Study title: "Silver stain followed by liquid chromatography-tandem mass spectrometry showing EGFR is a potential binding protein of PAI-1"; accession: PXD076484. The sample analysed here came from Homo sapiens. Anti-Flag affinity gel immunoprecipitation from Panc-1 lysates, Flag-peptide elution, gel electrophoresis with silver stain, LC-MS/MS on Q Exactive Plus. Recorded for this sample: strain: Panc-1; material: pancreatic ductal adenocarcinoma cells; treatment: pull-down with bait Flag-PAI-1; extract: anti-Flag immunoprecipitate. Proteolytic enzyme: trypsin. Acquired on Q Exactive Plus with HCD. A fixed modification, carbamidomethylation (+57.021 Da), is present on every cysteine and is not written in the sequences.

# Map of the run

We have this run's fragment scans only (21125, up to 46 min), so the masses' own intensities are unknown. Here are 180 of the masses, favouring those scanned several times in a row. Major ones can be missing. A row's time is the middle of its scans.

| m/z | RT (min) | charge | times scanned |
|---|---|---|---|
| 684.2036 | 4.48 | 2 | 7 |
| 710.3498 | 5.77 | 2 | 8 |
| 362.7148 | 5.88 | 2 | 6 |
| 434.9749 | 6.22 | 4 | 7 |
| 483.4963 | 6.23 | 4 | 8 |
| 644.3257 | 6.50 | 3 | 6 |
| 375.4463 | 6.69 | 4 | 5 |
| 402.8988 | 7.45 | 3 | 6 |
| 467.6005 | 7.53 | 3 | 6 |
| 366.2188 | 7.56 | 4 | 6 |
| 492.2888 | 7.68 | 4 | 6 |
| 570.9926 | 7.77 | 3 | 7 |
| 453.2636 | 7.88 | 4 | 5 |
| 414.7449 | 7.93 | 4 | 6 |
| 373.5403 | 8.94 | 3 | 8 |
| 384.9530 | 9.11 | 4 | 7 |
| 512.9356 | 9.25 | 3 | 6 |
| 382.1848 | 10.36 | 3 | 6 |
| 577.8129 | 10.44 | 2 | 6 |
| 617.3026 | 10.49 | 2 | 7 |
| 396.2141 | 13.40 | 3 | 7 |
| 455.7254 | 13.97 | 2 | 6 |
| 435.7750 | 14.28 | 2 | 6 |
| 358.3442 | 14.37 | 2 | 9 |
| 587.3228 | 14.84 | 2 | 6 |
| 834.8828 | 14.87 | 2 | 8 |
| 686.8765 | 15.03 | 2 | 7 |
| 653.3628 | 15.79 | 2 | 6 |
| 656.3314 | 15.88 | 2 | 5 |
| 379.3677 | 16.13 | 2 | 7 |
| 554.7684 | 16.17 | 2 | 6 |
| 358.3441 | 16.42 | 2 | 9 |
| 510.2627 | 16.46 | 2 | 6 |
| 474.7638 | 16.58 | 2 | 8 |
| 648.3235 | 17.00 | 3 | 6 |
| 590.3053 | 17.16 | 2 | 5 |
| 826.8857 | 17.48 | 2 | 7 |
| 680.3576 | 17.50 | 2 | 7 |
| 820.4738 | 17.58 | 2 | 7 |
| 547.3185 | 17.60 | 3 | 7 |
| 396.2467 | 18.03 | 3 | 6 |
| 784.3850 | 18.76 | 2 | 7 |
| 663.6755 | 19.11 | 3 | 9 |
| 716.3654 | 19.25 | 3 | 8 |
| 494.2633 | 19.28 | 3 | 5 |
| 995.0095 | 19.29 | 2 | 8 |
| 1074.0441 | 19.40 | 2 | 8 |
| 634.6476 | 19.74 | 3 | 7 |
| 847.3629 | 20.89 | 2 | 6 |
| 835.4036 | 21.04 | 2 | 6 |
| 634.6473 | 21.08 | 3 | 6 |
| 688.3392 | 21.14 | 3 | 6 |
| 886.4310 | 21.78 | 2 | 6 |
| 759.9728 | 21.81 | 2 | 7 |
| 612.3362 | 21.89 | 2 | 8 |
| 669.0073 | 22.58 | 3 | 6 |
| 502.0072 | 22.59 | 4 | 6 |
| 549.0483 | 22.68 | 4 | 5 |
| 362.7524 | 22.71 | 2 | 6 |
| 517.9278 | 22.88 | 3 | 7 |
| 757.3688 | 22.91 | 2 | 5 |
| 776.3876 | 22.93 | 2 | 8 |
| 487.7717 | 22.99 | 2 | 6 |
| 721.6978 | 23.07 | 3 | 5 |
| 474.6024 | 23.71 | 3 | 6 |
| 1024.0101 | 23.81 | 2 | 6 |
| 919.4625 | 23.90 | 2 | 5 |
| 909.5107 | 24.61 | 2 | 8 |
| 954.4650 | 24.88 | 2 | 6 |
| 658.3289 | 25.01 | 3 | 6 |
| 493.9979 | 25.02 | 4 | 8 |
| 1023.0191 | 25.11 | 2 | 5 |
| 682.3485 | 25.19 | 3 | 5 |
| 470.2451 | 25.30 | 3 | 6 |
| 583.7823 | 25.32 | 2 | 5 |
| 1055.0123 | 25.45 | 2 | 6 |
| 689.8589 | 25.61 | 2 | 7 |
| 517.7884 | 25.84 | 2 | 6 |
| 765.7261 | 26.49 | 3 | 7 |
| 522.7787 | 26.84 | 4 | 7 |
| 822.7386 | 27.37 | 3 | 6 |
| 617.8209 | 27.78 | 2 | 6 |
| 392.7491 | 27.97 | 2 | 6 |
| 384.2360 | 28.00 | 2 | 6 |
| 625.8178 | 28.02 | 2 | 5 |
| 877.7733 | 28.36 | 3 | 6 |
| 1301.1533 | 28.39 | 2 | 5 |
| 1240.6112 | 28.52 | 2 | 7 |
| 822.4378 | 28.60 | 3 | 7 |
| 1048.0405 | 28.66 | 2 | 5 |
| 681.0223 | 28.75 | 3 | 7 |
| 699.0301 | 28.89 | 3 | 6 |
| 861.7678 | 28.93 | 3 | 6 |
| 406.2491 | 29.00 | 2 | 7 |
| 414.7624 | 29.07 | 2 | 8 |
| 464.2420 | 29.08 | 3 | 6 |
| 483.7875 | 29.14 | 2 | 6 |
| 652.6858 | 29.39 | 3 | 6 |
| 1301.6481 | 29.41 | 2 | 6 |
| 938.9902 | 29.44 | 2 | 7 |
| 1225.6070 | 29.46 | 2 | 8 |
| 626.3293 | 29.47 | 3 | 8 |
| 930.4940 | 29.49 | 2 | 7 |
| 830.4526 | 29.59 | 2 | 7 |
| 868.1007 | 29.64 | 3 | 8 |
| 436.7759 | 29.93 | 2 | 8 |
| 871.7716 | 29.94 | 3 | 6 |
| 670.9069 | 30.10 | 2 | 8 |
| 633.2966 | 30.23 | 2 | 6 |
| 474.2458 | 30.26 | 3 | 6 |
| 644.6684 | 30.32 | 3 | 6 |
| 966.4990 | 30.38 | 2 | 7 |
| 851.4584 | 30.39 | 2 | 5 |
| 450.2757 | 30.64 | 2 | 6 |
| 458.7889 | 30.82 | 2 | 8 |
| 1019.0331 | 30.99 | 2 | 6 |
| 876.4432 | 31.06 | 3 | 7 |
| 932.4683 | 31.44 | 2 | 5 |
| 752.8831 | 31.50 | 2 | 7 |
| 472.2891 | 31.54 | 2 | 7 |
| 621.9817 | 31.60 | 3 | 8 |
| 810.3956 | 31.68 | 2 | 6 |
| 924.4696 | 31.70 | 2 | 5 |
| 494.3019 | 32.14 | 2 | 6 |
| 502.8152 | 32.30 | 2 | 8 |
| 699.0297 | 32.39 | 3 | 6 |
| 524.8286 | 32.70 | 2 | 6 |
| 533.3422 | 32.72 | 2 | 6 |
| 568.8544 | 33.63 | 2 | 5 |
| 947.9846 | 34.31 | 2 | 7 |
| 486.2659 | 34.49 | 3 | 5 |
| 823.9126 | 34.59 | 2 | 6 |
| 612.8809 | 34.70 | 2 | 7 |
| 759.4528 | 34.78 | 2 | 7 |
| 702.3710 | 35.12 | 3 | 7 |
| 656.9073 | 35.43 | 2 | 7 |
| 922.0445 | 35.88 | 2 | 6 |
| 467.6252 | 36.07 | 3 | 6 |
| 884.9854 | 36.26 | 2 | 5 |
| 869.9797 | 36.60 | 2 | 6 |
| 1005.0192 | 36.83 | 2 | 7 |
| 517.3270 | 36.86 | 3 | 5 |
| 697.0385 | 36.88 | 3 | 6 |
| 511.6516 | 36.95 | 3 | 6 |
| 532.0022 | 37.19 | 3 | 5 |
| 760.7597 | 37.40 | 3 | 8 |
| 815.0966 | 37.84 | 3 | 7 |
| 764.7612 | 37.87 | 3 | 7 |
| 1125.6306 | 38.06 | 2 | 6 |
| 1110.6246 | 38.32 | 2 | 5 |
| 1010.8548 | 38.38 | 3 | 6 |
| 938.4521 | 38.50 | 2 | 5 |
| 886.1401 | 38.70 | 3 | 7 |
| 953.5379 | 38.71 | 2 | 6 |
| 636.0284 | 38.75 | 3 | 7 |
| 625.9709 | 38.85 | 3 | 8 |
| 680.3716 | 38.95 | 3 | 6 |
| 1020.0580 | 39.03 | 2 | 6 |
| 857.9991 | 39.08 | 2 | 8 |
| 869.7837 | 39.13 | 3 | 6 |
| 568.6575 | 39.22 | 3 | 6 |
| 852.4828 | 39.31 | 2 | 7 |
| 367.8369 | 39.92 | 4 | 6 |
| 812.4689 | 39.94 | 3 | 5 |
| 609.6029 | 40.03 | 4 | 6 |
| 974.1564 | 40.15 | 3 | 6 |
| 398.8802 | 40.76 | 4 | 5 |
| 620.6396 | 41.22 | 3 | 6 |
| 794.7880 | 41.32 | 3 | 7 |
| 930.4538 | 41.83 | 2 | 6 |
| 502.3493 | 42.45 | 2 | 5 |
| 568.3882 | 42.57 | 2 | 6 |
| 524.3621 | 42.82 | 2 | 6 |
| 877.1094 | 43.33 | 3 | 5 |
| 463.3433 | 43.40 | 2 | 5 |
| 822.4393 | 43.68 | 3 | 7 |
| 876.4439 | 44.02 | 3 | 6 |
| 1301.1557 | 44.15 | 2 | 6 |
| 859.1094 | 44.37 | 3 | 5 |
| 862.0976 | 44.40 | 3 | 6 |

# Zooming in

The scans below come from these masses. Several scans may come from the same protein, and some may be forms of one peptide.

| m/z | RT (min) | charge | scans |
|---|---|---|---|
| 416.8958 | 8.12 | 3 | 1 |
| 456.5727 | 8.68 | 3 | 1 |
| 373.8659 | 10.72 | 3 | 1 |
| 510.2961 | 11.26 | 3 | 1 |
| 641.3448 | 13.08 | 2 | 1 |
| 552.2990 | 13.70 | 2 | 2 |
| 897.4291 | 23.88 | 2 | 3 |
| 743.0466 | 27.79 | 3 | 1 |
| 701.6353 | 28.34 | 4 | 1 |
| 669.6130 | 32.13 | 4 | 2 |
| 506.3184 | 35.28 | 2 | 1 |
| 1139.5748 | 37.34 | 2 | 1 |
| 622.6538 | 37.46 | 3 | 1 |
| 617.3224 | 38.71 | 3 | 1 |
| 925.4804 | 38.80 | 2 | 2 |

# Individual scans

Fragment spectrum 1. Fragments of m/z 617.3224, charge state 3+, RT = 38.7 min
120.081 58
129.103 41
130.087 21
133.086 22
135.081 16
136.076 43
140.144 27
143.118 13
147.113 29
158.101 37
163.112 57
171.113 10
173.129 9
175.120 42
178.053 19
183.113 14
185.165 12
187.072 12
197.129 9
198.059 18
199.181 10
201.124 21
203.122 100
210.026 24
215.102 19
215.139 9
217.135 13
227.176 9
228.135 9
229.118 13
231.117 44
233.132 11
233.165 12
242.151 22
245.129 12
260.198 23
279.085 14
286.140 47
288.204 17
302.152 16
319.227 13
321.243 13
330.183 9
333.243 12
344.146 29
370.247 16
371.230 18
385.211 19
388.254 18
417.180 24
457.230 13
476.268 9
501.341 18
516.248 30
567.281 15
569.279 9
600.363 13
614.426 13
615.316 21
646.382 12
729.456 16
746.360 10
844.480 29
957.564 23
Sequence: MVVDAVMM(+15.99)LDDLLQLK
How sure: highly likely, 95%
Source protein: T-complex protein 1 subunit eta (CCT7, Q99832)
Fragment annotation:
120.081 58 n/a
129.103 41 y1-H2O
130.087 21 y1-NH3
133.086 22 n/a
135.081 16 n/a
136.076 43 n/a
140.144 27 n/a
143.118 13 n/a
147.113 29 y1
158.101 37 n/a
163.112 57 n/a
171.113 10 n/a
173.129 9 n/a
175.120 42 n/a
178.053 19 n/a
183.113 14 n/a
185.165 12 n/a
187.072 12 n/a
197.129 9 n/a
198.059 18 n/a
199.181 10 n/a
201.124 21 n/a
203.122 100 a2
210.026 24 n/a
215.102 19 n/a
215.139 9 n/a
217.135 13 n/a
227.176 9 n/a
228.135 9 n/a
229.118 13 n/a
231.117 44 b2
233.132 11 n/a
233.165 12 n/a
242.151 22 n/a
245.129 12 n/a
260.198 23 y2
279.085 14 n/a
286.140 47 internal VDA
288.204 17 n/a
302.152 16 internal AVM
319.227 13 n/a
321.243 13 n/a
330.183 9 b3
333.243 12 n/a
344.146 29 internal LDD
370.247 16 y3-H2O
371.230 18 y3-NH3
385.211 19 internal VVDA
388.254 18 y3
417.180 24 internal DAVM
457.230 13 internal LDDL
476.268 9 n/a
501.341 18 y4
516.248 30 b5
567.281 15 n/a
569.279 9 n/a
600.363 13 n/a
614.426 13 y5
615.316 21 b6
646.382 12 n/a
729.456 16 y6
746.360 10 b7
844.480 29 y7
957.564 23 y8

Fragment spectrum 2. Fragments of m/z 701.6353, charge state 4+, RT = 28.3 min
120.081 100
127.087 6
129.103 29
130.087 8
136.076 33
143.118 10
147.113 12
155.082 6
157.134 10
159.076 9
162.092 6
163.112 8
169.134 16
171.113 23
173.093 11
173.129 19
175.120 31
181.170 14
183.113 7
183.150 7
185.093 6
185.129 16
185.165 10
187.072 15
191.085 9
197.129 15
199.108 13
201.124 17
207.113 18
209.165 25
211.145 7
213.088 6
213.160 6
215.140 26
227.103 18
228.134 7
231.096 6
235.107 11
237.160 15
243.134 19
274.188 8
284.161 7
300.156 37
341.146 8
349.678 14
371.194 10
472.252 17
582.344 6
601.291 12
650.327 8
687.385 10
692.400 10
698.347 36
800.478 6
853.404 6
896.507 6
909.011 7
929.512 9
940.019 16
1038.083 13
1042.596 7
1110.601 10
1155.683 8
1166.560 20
Sequence: IGEIATGSPVSTELGHVLIEISSTHKK
How sure: highly likely, 90%
Source protein: BAR/IMD domain-containing adapter protein 2-like 1 (BAIAP2L1, Q9UHR4)
Fragment annotation:
120.081 100 n/a
127.087 6 n/a
129.103 29 y1-H2O
130.087 8 y1-NH3
136.076 33 n/a
143.118 10 a2
147.113 12 y1
155.082 6 n/a
157.134 10 n/a
159.076 9 n/a
162.092 6 n/a
163.112 8 n/a
169.134 16 n/a
171.113 23 b2
173.093 11 n/a
173.129 19 n/a
175.120 31 n/a
181.170 14 n/a
183.113 7 n/a
183.150 7 n/a
185.093 6 n/a
185.129 16 n/a
185.165 10 n/a
187.072 15 n/a
191.085 9 n/a
197.129 15 n/a
199.108 13 n/a
201.124 17 n/a
207.113 18 n/a
209.165 25 n/a
211.145 7 n/a
213.088 6 n/a
213.160 6 n/a
215.140 26 n/a
227.103 18 n/a
228.134 7 n/a
231.096 6 n/a
235.107 11 n/a
237.160 15 n/a
243.134 19 n/a
274.188 8 n/a
284.161 7 n/a
300.156 37 b3
341.146 8 n/a
349.678 14 n/a
371.194 10 n/a
472.252 17 n/a
582.344 6 y5-H2O
601.291 12 n/a
650.327 8 n/a
687.385 10 y6
692.400 10 y19+++
698.347 36 n/a
800.478 6 y7
853.404 6 n/a
896.507 6 y16++
909.011 7 n/a
929.512 9 y8
940.019 16 y17++
1038.083 13 y19++
1042.596 7 y9
1110.601 10 n/a
1155.683 8 y10
1166.560 20 n/a

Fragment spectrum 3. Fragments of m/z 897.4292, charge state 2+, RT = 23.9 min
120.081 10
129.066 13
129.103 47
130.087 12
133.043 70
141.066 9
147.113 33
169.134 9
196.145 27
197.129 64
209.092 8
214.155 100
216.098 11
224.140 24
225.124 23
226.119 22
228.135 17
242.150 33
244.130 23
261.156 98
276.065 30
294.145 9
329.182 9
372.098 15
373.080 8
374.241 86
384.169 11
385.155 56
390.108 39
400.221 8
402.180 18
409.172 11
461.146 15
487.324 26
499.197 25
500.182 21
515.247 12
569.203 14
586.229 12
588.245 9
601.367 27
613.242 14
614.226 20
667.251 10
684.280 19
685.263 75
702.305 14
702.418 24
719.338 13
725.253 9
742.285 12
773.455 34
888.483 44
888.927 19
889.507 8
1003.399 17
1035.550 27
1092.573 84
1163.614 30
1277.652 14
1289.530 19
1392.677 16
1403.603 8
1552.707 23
Sequence: QLCDNAGFDATNILNK
How sure: almost certain, 99%
Source protein: T-complex protein 1 subunit eta (CCT7, Q99832)
Fragment annotation:
120.081 10 Imm-F
129.066 13 internal AG
129.103 47 y1-H2O
130.087 12 y1-NH3
133.043 70 Imm-C(cam)
141.066 9 n/a
147.113 33 y1
169.134 9 n/a
196.145 27 n/a
197.129 64 n/a
209.092 8 n/a
214.155 100 a2
216.098 11 internal TN
224.140 24 b2-H2O
225.124 23 b2-NH3
226.119 22 n/a
228.135 17 internal NI
242.150 33 b2
244.130 23 y2-NH3
261.156 98 y2
276.065 30 internal CD
294.145 9 n/a
329.182 9 internal TNI
372.098 15 n/a
373.080 8 n/a
374.241 86 y3
384.169 11 b3-H2O
385.155 56 b3-NH3
390.108 39 internal CDN
400.221 8 internal ATNI
402.180 18 b3
409.172 11 n/a
461.146 15 internal CDNA
487.324 26 y4
499.197 25 b4-H2O
500.182 21 b4-NH3
515.247 12 n/a
569.203 14 n/a
586.229 12 n/a
588.245 9 n/a
601.367 27 y5
613.242 14 b5-H2O
614.226 20 b5-NH3
667.251 10 n/a
684.280 19 b6-H2O
685.263 75 b6-NH3
702.305 14 n/a
702.418 24 y6
719.338 13 n/a
725.253 9 n/a
742.285 12 b7-NH3
773.455 34 y7
888.483 44 y8
888.927 19 n/a
889.507 8 n/a
1003.399 17 b9-H2O
1035.550 27 y9
1092.573 84 y10
1163.614 30 y11
1277.652 14 y12
1289.530 19 b12-H2O
1392.677 16 y13
1403.603 8 b13-NH3
1552.707 23 y14

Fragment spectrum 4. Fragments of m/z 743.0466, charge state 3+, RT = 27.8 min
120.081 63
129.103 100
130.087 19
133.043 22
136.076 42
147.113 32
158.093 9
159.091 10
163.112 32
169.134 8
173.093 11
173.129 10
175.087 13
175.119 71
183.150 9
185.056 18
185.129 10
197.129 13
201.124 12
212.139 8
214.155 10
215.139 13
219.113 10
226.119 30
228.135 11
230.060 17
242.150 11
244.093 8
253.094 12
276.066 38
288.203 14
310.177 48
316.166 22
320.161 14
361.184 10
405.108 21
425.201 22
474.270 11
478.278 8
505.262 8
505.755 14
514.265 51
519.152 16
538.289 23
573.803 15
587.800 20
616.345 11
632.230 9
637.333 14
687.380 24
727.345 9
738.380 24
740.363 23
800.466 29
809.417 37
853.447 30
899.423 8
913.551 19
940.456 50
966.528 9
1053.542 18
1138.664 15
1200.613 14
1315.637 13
Sequence: KTAFVVEHDFIMATYLADR
How sure: almost certain, 99%
Source protein: ATP-binding cassette sub-family E member 1 (ABCE1, P61221)
Fragment annotation:
120.081 63 Imm-F
129.103 100 n/a
130.087 19 n/a
133.043 22 n/a
136.076 42 Imm-Y
147.113 32 n/a
158.093 9 y1-NH3
159.091 10 n/a
163.112 32 n/a
169.134 8 n/a
173.093 11 n/a
173.129 10 n/a
175.087 13 n/a
175.119 71 y1
183.150 9 n/a
185.056 18 n/a
185.129 10 n/a
197.129 13 n/a
201.124 12 n/a
212.139 8 b2-H2O
214.155 10 n/a
215.139 13 n/a
219.113 10 n/a
226.119 30 n/a
228.135 11 n/a
230.060 17 n/a
242.150 11 n/a
244.093 8 n/a
253.094 12 n/a
276.066 38 n/a
288.203 14 n/a
310.177 48 n/a
316.166 22 n/a
320.161 14 internal TAF
361.184 10 y3
405.108 21 n/a
425.201 22 n/a
474.270 11 y4
478.278 8 n/a
505.262 8 b9-H2O++
505.755 14 b9-NH3++
514.265 51 b9++
519.152 16 n/a
538.289 23 n/a
573.803 15 n/a
587.800 20 b10++
616.345 11 n/a
632.230 9 n/a
637.333 14 y5
687.380 24 n/a
727.345 9 n/a
738.380 24 y6
740.363 23 n/a
800.466 29 n/a
809.417 37 y7
853.447 30 n/a
899.423 8 n/a
913.551 19 n/a
940.456 50 y8
966.528 9 n/a
1053.542 18 y9
1138.664 15 n/a
1200.613 14 y10
1315.637 13 y11

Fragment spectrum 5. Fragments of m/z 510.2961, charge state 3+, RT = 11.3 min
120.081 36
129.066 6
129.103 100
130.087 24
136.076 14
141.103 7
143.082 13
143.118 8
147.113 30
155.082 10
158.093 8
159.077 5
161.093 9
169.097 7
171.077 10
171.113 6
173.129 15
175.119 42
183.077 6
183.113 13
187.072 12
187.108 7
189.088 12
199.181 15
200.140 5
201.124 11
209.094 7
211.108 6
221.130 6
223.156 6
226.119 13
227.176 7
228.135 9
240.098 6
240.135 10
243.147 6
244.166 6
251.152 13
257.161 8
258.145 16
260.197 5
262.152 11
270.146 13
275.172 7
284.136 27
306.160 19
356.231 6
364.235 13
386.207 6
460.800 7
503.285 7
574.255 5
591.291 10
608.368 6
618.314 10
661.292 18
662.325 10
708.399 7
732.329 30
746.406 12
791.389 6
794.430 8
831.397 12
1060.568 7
Sequence: INKLNSIKDVEQK
How sure: almost certain, 99%
Source protein: ATP-binding cassette sub-family E member 1 (ABCE1, P61221)
Fragment annotation:
120.081 36 n/a
129.066 6 n/a
129.103 100 y1-H2O
130.087 24 y1-NH3
136.076 14 n/a
141.103 7 n/a
143.082 13 n/a
143.118 8 n/a
147.113 30 y1
155.082 10 n/a
158.093 8 n/a
159.077 5 n/a
161.093 9 n/a
169.097 7 n/a
171.077 10 n/a
171.113 6 n/a
173.129 15 n/a
175.119 42 n/a
183.077 6 n/a
183.113 13 n/a
187.072 12 n/a
187.108 7 n/a
189.088 12 n/a
199.181 15 n/a
200.140 5 a2
201.124 11 n/a
209.094 7 n/a
211.108 6 b2-NH3
221.130 6 n/a
223.156 6 n/a
226.119 13 n/a
227.176 7 n/a
228.135 9 b2
240.098 6 n/a
240.135 10 n/a
243.147 6 n/a
244.166 6 n/a
251.152 13 n/a
257.161 8 y2-H2O
258.145 16 y2-NH3
260.197 5 n/a
262.152 11 n/a
270.146 13 n/a
275.172 7 y2
284.136 27 n/a
306.160 19 n/a
356.231 6 b3
364.235 13 n/a
386.207 6 y3-H2O
460.800 7 n/a
503.285 7 y4
574.255 5 n/a
591.291 10 n/a
608.368 6 n/a
618.314 10 y5
661.292 18 n/a
662.325 10 n/a
708.399 7 y12++
732.329 30 n/a
746.406 12 y6
791.389 6 n/a
794.430 8 n/a
831.397 12 n/a
1060.568 7 y9

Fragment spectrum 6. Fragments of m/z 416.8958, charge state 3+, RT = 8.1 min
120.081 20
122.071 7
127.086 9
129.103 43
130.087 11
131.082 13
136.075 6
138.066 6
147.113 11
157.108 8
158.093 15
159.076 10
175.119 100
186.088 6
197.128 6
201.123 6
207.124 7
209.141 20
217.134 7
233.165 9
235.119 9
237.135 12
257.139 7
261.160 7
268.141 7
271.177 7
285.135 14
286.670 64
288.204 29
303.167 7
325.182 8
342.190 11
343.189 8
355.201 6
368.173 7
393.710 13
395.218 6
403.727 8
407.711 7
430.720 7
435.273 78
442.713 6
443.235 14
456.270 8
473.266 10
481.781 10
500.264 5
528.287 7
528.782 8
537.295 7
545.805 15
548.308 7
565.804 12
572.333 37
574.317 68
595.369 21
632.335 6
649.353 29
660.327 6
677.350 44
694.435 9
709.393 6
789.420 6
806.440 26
Sequence: TGQRPHHFLR
How sure: almost certain, 99%
Source protein: Tryptophan--tRNA ligase, cytoplasmic (WARS1, P23381)
Fragment annotation:
120.081 20 Imm-F
122.071 7 n/a
127.086 9 n/a
129.103 43 n/a
130.087 11 n/a
131.082 13 a2
136.075 6 n/a
138.066 6 n/a
147.113 11 n/a
157.108 8 y1-H2O
158.093 15 y1-NH3
159.076 10 b2
175.119 100 y1
186.088 6 internal GQ
197.128 6 n/a
201.123 6 n/a
207.124 7 internal PH-CO
209.141 20 n/a
217.134 7 n/a
233.165 9 internal FL-CO
235.119 9 internal PH
237.135 12 n/a
257.139 7 internal HF-CO
261.160 7 internal FL
268.141 7 n/a
271.177 7 y2-NH3
285.135 14 internal HF
286.670 64 y4++
288.204 29 y2
303.167 7 n/a
325.182 8 n/a
342.190 11 internal GQR
343.189 8 n/a
355.201 6 y5++
368.173 7 n/a
393.710 13 n/a
395.218 6 y6-NH3++
403.727 8 y6++
407.711 7 b7++
430.720 7 n/a
435.273 78 y3
442.713 6 n/a
443.235 14 b4
456.270 8 n/a
473.266 10 y7-NH3++
481.781 10 y7++
500.264 5 n/a
528.287 7 n/a
528.782 8 b9-H2O++
537.295 7 y8-NH3++
545.805 15 y8++
548.308 7 n/a
565.804 12 y9-NH3++
572.333 37 y4
574.317 68 y9++
595.369 21 n/a
632.335 6 internal PHHFL
649.353 29 a6
660.327 6 b6-NH3
677.350 44 b6
694.435 9 n/a
709.393 6 y5
789.420 6 y6-NH3
806.440 26 y6

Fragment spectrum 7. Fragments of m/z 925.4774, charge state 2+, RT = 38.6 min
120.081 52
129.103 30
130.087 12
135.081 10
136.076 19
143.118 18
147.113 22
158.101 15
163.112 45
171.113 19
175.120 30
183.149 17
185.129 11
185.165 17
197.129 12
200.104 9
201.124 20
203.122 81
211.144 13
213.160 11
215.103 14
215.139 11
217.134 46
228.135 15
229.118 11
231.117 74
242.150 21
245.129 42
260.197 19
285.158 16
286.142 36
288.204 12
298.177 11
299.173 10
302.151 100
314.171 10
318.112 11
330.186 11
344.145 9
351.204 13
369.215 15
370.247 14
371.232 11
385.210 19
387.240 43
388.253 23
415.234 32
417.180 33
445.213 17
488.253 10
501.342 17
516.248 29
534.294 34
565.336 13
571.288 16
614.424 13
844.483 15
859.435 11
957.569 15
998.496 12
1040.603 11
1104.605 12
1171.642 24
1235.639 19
The same neutral mass as scan 1, at another charge and at about the same time. The peaks in common include that scan's b5, y1, y2, y3, y4, y5, y7 and y8.
Sequence: MVVDAVMM(+15.99)LDDLLQLK
How sure: highly likely, 90%
Alternatives: MVVDAVM(+15.99)MLDDLLQLK [less likely, 10%]
Source protein: T-complex protein 1 subunit eta (CCT7, Q99832)
Fragment annotation for the first candidate:
120.081 52 n/a
129.103 30 y1-H2O
130.087 12 y1-NH3
135.081 10 n/a
136.076 19 n/a
143.118 18 n/a
147.113 22 y1
158.101 15 n/a
163.112 45 n/a
171.113 19 n/a
175.120 30 n/a
183.149 17 n/a
185.129 11 n/a
185.165 17 n/a
197.129 12 n/a
200.104 9 n/a
201.124 20 n/a
203.122 81 a2
211.144 13 n/a
213.160 11 n/a
215.103 14 n/a
215.139 11 n/a
217.134 46 n/a
228.135 15 n/a
229.118 11 n/a
231.117 74 b2
242.150 21 n/a
245.129 42 n/a
260.197 19 y2
285.158 16 n/a
286.142 36 internal VDA
288.204 12 n/a
298.177 11 n/a
299.173 10 n/a
302.151 100 n/a
314.171 10 internal VVD
318.112 11 n/a
330.186 11 b3
344.145 9 internal LDD
351.204 13 n/a
369.215 15 n/a
370.247 14 y3-H2O
371.232 11 y3-NH3
385.210 19 internal VVDA
387.240 43 n/a
388.253 23 y3
415.234 32 n/a
417.180 33 internal DAVM
445.213 17 b4
488.253 10 a5
501.342 17 y4
516.248 29 b5
534.294 34 n/a
565.336 13 n/a
571.288 16 n/a
614.424 13 y5
844.483 15 y7
859.435 11 n/a
957.569 15 y8
998.496 12 n/a
1040.603 11 y9-CH4SO
1104.605 12 y9
1171.642 24 y10-CH4SO
1235.639 19 y10

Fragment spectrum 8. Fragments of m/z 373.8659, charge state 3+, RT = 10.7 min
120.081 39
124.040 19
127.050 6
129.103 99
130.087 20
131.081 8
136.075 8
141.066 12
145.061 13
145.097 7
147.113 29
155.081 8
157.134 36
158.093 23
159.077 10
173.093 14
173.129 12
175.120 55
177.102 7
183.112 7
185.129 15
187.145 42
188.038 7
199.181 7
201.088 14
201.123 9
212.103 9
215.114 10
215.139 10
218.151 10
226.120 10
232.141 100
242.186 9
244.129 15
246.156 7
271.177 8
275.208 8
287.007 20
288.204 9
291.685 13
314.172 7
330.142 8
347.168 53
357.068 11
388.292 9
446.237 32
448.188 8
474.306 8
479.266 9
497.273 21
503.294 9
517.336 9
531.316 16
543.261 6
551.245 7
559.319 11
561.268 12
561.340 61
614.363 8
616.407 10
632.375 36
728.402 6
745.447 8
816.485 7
Sequence: GM(+15.99)DKLIVDGR
How sure: almost certain, 99%
Source protein: T-complex protein 1 subunit eta (CCT7, Q99832)
Fragment annotation:
120.081 39 n/a
124.040 19 n/a
127.050 6 n/a
129.103 99 n/a
130.087 20 n/a
131.081 8 n/a
136.075 8 n/a
141.066 12 b2-CH4SO
145.061 13 n/a
145.097 7 n/a
147.113 29 n/a
155.081 8 n/a
157.134 36 n/a
158.093 23 y1-NH3
159.077 10 n/a
173.093 14 n/a
173.129 12 n/a
175.120 55 y1
177.102 7 n/a
183.112 7 n/a
185.129 15 n/a
187.145 42 n/a
188.038 7 n/a
199.181 7 n/a
201.088 14 n/a
201.123 9 n/a
212.103 9 n/a
215.114 10 y2-NH3
215.139 10 n/a
218.151 10 n/a
226.120 10 n/a
232.141 100 y2
242.186 9 n/a
244.129 15 n/a
246.156 7 n/a
271.177 8 n/a
275.208 8 n/a
287.007 20 n/a
288.204 9 n/a
291.685 13 n/a
314.172 7 n/a
330.142 8 y3-NH3
347.168 53 y3
357.068 11 n/a
388.292 9 n/a
446.237 32 y4
448.188 8 b4
474.306 8 n/a
479.266 9 n/a
497.273 21 b5-CH4SO
503.294 9 n/a
517.336 9 n/a
531.316 16 n/a
543.261 6 b5-H2O
551.245 7 n/a
559.319 11 y5
561.268 12 b5
561.340 61 n/a
614.363 8 n/a
616.407 10 n/a
632.375 36 n/a
728.402 6 n/a
745.447 8 n/a
816.485 7 n/a
Probable second peptide in the scan: GSGTAEVELKK [z=3] - b2 145.061, y1 147.113, y2 275.208, y3 388.292, y4 517.336, y5 616.407, y6 745.447, y7 816.485

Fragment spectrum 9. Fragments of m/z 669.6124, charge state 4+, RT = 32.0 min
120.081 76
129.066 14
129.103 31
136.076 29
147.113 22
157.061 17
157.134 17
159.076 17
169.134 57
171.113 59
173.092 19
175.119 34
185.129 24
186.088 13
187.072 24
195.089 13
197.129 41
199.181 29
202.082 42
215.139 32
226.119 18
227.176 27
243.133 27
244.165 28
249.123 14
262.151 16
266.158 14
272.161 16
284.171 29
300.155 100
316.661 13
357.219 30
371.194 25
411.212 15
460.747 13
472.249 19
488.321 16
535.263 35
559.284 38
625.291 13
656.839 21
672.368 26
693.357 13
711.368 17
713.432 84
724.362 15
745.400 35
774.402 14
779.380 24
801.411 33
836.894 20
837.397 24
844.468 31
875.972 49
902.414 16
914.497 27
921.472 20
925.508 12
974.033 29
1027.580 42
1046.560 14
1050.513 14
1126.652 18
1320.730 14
Relative to scan 2, this peptide measures about 128.09 Da lighter. Shared peaks include that scan's b2, b3 and y1. Moved by the same mass, divided by the ion's charge: scan 2's y6 to 559.284 (y5 here), y8 to 801.411 (y7 here), y9 to 914.497 (y8 here), y10 to 1027.580 (y9 here), y17++ to 875.972 (y16++ here).
Sequence: IGEIATGSPVSTELGHVLIEISSTHK
How sure: almost certain, 99%
Source protein: BAR/IMD domain-containing adapter protein 2-like 1 (BAIAP2L1, Q9UHR4)
Fragment annotation:
120.081 76 n/a
129.066 14 n/a
129.103 31 y1-H2O
136.076 29 n/a
147.113 22 y1
157.061 17 n/a
157.134 17 n/a
159.076 17 n/a
169.134 57 n/a
171.113 59 b2
173.092 19 n/a
175.119 34 n/a
185.129 24 n/a
186.088 13 n/a
187.072 24 n/a
195.089 13 n/a
197.129 41 n/a
199.181 29 n/a
202.082 42 n/a
215.139 32 n/a
226.119 18 n/a
227.176 27 n/a
243.133 27 n/a
244.165 28 n/a
249.123 14 n/a
262.151 16 n/a
266.158 14 n/a
272.161 16 a3
284.171 29 y2
300.155 100 b3
316.661 13 n/a
357.219 30 n/a
371.194 25 internal GEIA
411.212 15 n/a
460.747 13 n/a
472.249 19 y4
488.321 16 n/a
535.263 35 n/a
559.284 38 y5
625.291 13 n/a
656.839 21 n/a
672.368 26 y6
693.357 13 n/a
711.368 17 b8-H2O
713.432 84 n/a
724.362 15 n/a
745.400 35 n/a
774.402 14 n/a
779.380 24 n/a
801.411 33 y7
836.894 20 n/a
837.397 24 n/a
844.468 31 n/a
875.972 49 y16++
902.414 16 n/a
914.497 27 y8
921.472 20 n/a
925.508 12 b10
974.033 29 y18++
1027.580 42 y9
1046.560 14 n/a
1050.513 14 n/a
1126.652 18 y10
1320.730 14 y12

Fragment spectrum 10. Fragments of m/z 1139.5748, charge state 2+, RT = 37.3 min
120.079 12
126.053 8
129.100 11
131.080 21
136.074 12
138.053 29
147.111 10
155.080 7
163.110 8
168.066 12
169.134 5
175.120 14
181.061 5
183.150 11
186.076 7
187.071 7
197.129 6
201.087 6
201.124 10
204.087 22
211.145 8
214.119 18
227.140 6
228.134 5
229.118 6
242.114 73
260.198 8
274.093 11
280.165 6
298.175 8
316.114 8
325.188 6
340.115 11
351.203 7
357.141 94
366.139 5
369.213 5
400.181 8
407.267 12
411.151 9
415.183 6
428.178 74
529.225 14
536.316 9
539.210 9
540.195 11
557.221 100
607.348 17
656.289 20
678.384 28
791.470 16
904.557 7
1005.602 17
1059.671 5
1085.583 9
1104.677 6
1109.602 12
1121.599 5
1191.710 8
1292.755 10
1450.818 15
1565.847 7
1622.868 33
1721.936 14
Sequence: (+26.02)-SQDAEVGDGTTSVTLLAAEFLK
How sure: more likely than not, 80%
Source protein: T-complex protein 1 subunit eta (CCT7, Q99832), if the peptide is right
Fragment annotation:
120.079 12 Imm-F
126.053 8 n/a
129.100 11 n/a
131.080 21 n/a
136.074 12 n/a
138.053 29 n/a
147.111 10 y1
155.080 7 n/a
163.110 8 n/a
168.066 12 n/a
169.134 5 n/a
175.120 14 n/a
181.061 5 n/a
183.150 11 n/a
186.076 7 n/a
187.071 7 internal DA
197.129 6 n/a
201.087 6 internal AE
201.124 10 internal VT
204.087 22 n/a
211.145 8 n/a
214.119 18 a2
227.140 6 n/a
228.134 5 n/a
229.118 6 internal EV
242.114 73 b2
260.198 8 y2
274.093 11 n/a
280.165 6 n/a
298.175 8 n/a
316.114 8 internal DAE
325.188 6 n/a
340.115 11 b3-NH3
351.203 7 n/a
357.141 94 b3
366.139 5 n/a
369.213 5 n/a
400.181 8 a4
407.267 12 y3
411.151 9 b4-NH3
415.183 6 internal DAEV
428.178 74 b4
529.225 14 a5
536.316 9 n/a
539.210 9 b5-H2O
540.195 11 b5-NH3
557.221 100 b5
607.348 17 y5
656.289 20 b6
678.384 28 y6
791.470 16 y7
904.557 7 y8
1005.602 17 y9
1059.671 5 n/a
1085.583 9 n/a
1104.677 6 y10
1109.602 12 n/a
1121.599 5 n/a
1191.710 8 y11
1292.755 10 y12
1450.818 15 y14
1565.847 7 y15
1622.868 33 y16
1721.936 14 y17

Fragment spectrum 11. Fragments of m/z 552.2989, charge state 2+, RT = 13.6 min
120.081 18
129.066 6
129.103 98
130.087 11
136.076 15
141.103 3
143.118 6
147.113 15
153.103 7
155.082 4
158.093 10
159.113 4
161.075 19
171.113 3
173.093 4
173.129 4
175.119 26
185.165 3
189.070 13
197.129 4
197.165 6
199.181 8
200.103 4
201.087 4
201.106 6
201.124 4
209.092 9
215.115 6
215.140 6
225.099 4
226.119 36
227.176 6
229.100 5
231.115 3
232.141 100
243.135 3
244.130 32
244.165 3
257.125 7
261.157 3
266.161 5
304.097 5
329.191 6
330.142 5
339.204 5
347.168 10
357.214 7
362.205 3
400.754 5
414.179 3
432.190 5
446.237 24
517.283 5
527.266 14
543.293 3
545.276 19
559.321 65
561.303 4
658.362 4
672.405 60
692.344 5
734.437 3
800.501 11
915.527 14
Relative to scan 8, this peptide measures about 15.99 Da lighter. Recurring here: scan 8's y1, y2, y3, y4 and y5. Shifted by that mass: scan 8's b4 to 432.190, b5 to 545.276.
Sequence: GMDKLIVDGR
How sure: almost certain, 99%
Source protein: T-complex protein 1 subunit eta (CCT7, Q99832)
Fragment annotation:
120.081 18 n/a
129.066 6 n/a
129.103 98 n/a
130.087 11 n/a
136.076 15 n/a
141.103 3 n/a
143.118 6 n/a
147.113 15 n/a
153.103 7 n/a
155.082 4 n/a
158.093 10 y1-NH3
159.113 4 n/a
161.075 19 a2
171.113 3 n/a
173.093 4 n/a
173.129 4 n/a
175.119 26 y1
185.165 3 n/a
189.070 13 b2
197.129 4 n/a
197.165 6 n/a
199.181 8 internal LI-CO
200.103 4 n/a
201.087 4 n/a
201.106 6 n/a
201.124 4 n/a
209.092 9 n/a
215.115 6 y2-NH3
215.140 6 n/a
225.099 4 n/a
226.119 36 n/a
227.176 6 internal LI
229.100 5 n/a
231.115 3 n/a
232.141 100 y2
243.135 3 n/a
244.130 32 internal DK
244.165 3 n/a
257.125 7 n/a
261.157 3 n/a
266.161 5 n/a
304.097 5 b3
329.191 6 n/a
330.142 5 y3-NH3
339.204 5 n/a
347.168 10 y3
357.214 7 internal DKL
362.205 3 n/a
400.754 5 y7++
414.179 3 b4-H2O
432.190 5 b4
446.237 24 y4
517.283 5 a5
527.266 14 b5-H2O
543.293 3 prec-H2O++
545.276 19 b5
559.321 65 y5
561.303 4 n/a
658.362 4 b6
672.405 60 y6
692.344 5 n/a
734.437 3 n/a
800.501 11 y7
915.527 14 y8

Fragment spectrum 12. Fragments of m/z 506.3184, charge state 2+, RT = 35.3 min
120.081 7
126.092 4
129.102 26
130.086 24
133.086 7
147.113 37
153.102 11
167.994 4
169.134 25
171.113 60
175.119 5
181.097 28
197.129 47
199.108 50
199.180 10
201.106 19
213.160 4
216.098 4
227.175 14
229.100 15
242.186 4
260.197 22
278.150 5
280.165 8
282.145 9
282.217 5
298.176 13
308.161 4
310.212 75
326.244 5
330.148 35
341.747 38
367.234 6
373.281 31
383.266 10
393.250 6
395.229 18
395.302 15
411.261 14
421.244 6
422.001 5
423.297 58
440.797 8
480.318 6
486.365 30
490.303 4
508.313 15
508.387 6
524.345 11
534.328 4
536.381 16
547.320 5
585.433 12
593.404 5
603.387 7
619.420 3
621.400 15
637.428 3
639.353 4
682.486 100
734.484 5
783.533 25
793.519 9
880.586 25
Sequence: MPTPVILLK
How sure: almost certain, 99%
Source protein: T-complex protein 1 subunit eta (CCT7, Q99832)
Fragment annotation:
120.081 7 n/a
126.092 4 n/a
129.102 26 y1-H2O
130.086 24 y1-NH3
133.086 7 n/a
147.113 37 y1
153.102 11 n/a
167.994 4 n/a
169.134 25 n/a
171.113 60 n/a
175.119 5 n/a
181.097 28 n/a
197.129 47 n/a
199.108 50 n/a
199.180 10 n/a
201.106 19 a2
213.160 4 n/a
216.098 4 n/a
227.175 14 n/a
229.100 15 b2
242.186 4 y2-H2O
260.197 22 y2
278.150 5 n/a
280.165 8 internal TPV-H2O
282.145 9 n/a
282.217 5 n/a
298.176 13 internal TPV
308.161 4 n/a
310.212 75 internal PVI
326.244 5 internal VIL
330.148 35 b3
341.747 38 y6++
367.234 6 n/a
373.281 31 y3
383.266 10 y7-H2O++
393.250 6 n/a
395.229 18 internal PTPV
395.302 15 n/a
411.261 14 internal TPVI
421.244 6 n/a
422.001 5 n/a
423.297 58 internal PVIL
440.797 8 y8++
480.318 6 n/a
486.365 30 y4
490.303 4 n/a
508.313 15 internal PTPVI
508.387 6 n/a
524.345 11 n/a
534.328 4 n/a
536.381 16 internal PVILL
547.320 5 n/a
585.433 12 y5
593.404 5 n/a
603.387 7 n/a
619.420 3 n/a
621.400 15 internal PTPVIL
637.428 3 n/a
639.353 4 b6
682.486 100 y6
734.484 5 n/a
783.533 25 y7
793.519 9 n/a
880.586 25 y8

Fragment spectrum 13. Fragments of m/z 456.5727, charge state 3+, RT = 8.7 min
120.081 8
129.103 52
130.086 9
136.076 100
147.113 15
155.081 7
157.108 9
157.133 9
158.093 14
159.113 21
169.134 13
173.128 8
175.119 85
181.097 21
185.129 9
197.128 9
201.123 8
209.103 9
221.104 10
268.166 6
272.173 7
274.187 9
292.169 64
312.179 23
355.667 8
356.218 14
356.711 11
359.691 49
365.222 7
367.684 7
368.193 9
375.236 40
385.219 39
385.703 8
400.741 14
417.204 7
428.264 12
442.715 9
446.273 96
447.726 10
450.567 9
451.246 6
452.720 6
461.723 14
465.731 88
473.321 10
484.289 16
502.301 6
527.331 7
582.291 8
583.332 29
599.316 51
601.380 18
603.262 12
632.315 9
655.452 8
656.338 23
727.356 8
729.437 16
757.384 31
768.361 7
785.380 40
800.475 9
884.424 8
Sequence: RVEVN(+0.98)GEHATVR
How sure: almost certain, 99%
Source protein: Tubulin-specific chaperone E (TBCE, Q15813)
Fragment annotation:
120.081 8 b2-NH3++
129.103 52 n/a
130.086 9 n/a
136.076 100 n/a
147.113 15 n/a
155.081 7 n/a
157.108 9 y1-H2O
157.133 9 n/a
158.093 14 y1-NH3
159.113 21 n/a
169.134 13 n/a
173.128 8 internal TV-CO
175.119 85 y1
181.097 21 n/a
185.129 9 n/a
197.128 9 n/a
201.123 8 internal TV
209.103 9 internal HA
221.104 10 n/a
268.166 6 n/a
272.173 7 n/a
274.187 9 y2
292.169 64 y5++
312.179 23 n/a
355.667 8 n/a
356.218 14 n/a
356.711 11 n/a
359.691 49 n/a
365.222 7 n/a
367.684 7 n/a
368.193 9 b3-NH3
375.236 40 y3
385.219 39 b3
385.703 8 n/a
400.741 14 n/a
417.204 7 n/a
428.264 12 y4-H2O
442.715 9 y8++
446.273 96 y4
447.726 10 n/a
450.567 9 prec-H2O+++
451.246 6 n/a
452.720 6 b8-H2O++
461.723 14 b8++
465.731 88 n/a
473.321 10 n/a
484.289 16 b4
502.301 6 n/a
527.331 7 n/a
582.291 8 b5-NH3
583.332 29 y5
599.316 51 b5
601.380 18 n/a
603.262 12 n/a
632.315 9 n/a
655.452 8 n/a
656.338 23 b6
727.356 8 n/a
729.437 16 n/a
757.384 31 a7
768.361 7 b7-NH3
785.380 40 b7
800.475 9 n/a
884.424 8 y8

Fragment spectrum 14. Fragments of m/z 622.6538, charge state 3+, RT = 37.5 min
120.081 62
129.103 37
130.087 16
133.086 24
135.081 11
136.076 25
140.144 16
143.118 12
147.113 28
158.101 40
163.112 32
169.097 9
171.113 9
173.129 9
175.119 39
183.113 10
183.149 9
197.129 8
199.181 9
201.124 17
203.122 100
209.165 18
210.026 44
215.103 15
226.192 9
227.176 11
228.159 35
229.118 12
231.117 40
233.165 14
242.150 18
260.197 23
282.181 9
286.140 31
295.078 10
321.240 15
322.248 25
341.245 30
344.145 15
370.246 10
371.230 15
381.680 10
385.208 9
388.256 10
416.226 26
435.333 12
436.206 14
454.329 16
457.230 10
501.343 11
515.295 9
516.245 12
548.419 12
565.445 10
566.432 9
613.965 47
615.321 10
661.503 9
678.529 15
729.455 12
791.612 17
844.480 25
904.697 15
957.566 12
Compared with scan 1, this peptide measures about 15.99 Da heavier. Shared peaks include that scan's b6, y1, y2, y3, y4, y6, y7 and y8.
Sequence: MVVDAVM(+15.99)M(+15.99)LDDLLQLK
How sure: almost certain, 99%
Source protein: T-complex protein 1 subunit eta (CCT7, Q99832)
Fragment annotation:
120.081 62 n/a
129.103 37 y1-H2O
130.087 16 y1-NH3
133.086 24 n/a
135.081 11 n/a
136.076 25 n/a
140.144 16 n/a
143.118 12 n/a
147.113 28 y1
158.101 40 n/a
163.112 32 n/a
169.097 9 n/a
171.113 9 n/a
173.129 9 n/a
175.119 39 n/a
183.113 10 n/a
183.149 9 n/a
197.129 8 n/a
199.181 9 n/a
201.124 17 n/a
203.122 100 a2
209.165 18 n/a
210.026 44 n/a
215.103 15 n/a
226.192 9 n/a
227.176 11 n/a
228.159 35 n/a
229.118 12 n/a
231.117 40 b2
233.165 14 n/a
242.150 18 n/a
260.197 23 y2
282.181 9 n/a
286.140 31 internal VDA
295.078 10 n/a
321.240 15 n/a
322.248 25 n/a
341.245 30 n/a
344.145 15 internal LDD
370.246 10 y3-H2O
371.230 15 y3-NH3
381.680 10 n/a
385.208 9 internal VVDA
388.256 10 y3
416.226 26 n/a
435.333 12 n/a
436.206 14 n/a
454.329 16 n/a
457.230 10 internal LDDL
501.343 11 y4
515.295 9 n/a
516.245 12 b5
548.419 12 n/a
565.445 10 n/a
566.432 9 n/a
613.965 47 n/a
615.321 10 b6
661.503 9 n/a
678.529 15 n/a
729.455 12 y6
791.612 17 n/a
844.480 25 y7
904.697 15 n/a
957.566 12 y8

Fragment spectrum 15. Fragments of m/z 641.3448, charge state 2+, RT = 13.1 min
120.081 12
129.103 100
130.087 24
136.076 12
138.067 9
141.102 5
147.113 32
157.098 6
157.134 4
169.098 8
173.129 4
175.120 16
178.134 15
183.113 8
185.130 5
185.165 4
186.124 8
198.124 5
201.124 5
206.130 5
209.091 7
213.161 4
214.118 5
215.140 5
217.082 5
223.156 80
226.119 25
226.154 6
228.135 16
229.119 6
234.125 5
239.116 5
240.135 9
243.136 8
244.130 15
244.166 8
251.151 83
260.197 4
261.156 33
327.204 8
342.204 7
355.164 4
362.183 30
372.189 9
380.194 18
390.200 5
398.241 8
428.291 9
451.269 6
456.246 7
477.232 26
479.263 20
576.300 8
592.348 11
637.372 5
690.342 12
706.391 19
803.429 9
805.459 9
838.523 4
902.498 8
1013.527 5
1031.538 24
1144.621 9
Sequence: HLEVLNVSENK
How sure: almost certain, 99%
Source protein: Tubulin-specific chaperone E (TBCE, Q15813)
Fragment annotation:
120.081 12 n/a
129.103 100 y1-H2O
130.087 24 y1-NH3
136.076 12 n/a
138.067 9 n/a
141.102 5 n/a
147.113 32 y1
157.098 6 n/a
157.134 4 n/a
169.098 8 n/a
173.129 4 n/a
175.120 16 n/a
178.134 15 n/a
183.113 8 n/a
185.130 5 n/a
185.165 4 internal VL-CO
186.124 8 internal NV-CO
198.124 5 n/a
201.124 5 internal EV-CO
206.130 5 n/a
209.091 7 n/a
213.161 4 internal VL
214.118 5 internal NV
215.140 5 internal LE-CO
217.082 5 internal SE
223.156 80 a2
226.119 25 n/a
226.154 6 n/a
228.135 16 internal LN
229.119 6 internal EV
234.125 5 n/a
239.116 5 n/a
240.135 9 n/a
243.136 8 internal LE
244.130 15 y2-NH3
244.166 8 n/a
251.151 83 b2
260.197 4 n/a
261.156 33 y2
327.204 8 internal VLN
342.204 7 internal LEV
355.164 4 n/a
362.183 30 b3-H2O
372.189 9 y3-H2O
380.194 18 b3
390.200 5 y3
398.241 8 n/a
428.291 9 n/a
451.269 6 a4
456.246 7 internal EVLN
477.232 26 y4
479.263 20 b4
576.300 8 y5
592.348 11 b5
637.372 5 n/a
690.342 12 y6
706.391 19 b6
803.429 9 y7
805.459 9 b7
838.523 4 n/a
902.498 8 y8
1013.527 5 y9-H2O
1031.538 24 y9
1144.621 9 y10

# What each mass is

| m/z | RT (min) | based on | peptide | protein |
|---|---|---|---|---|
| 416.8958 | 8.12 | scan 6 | TGQRPHHFLR | WARS1 |
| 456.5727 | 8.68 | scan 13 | RVEVN(+0.98)GEHATVR | TBCE |
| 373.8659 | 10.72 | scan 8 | GM(+15.99)DKLIVDGR | CCT7 |
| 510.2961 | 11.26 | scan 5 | INKLNSIKDVEQK | ABCE1 |
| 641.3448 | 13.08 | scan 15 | HLEVLNVSENK | TBCE |
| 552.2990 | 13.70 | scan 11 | GMDKLIVDGR | CCT7 |
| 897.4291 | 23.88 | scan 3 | QLCDNAGFDATNILNK | CCT7 |
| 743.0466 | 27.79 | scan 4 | KTAFVVEHDFIMATYLADR | ABCE1 |
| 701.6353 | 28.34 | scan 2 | IGEIATGSPVSTELGHVLIEISSTHKK | BAIAP2L1 |
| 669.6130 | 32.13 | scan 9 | IGEIATGSPVSTELGHVLIEISSTHK | BAIAP2L1 |
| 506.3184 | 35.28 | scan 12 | MPTPVILLK | CCT7 |
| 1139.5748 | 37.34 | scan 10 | (+26.02)-SQDAEVGDGTTSVTLLAAEFLK (uncertain) | CCT7, if the peptide is right |
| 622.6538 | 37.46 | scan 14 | MVVDAVM(+15.99)M(+15.99)LDDLLQLK | CCT7 |
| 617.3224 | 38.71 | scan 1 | MVVDAVMM(+15.99)LDDLLQLK | CCT7 |
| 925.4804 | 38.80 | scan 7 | MVVDAVMM(+15.99)LDDLLQLK (site uncertain) | CCT7 |

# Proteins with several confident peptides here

- Scans 1, 3, 7, 8, 11, 12 and 14: 4 peptides of T-complex protein 1 subunit eta (CCT7, Q99832). These scans cover residues 2-10, 44-53, 178-193 and 448-463 of its 543 residues. Scan 10 may belong here too.
- Scans 2 and 9: 2 peptides of BAR/IMD domain-containing adapter protein 2-like 1 (BAIAP2L1, Q9UHR4). These scans cover residues 58-84 of its 511 residues.
- Scans 4 and 5: 2 peptides of ATP-binding cassette sub-family E member 1 (ABCE1, P61221). These scans cover residues 513-531 and 577-589 of its 599 residues.
- Scans 13 and 15: 2 peptides of Tubulin-specific chaperone E (TBCE, Q15813). These scans cover residues 13-24 and 180-190 of its 527 residues.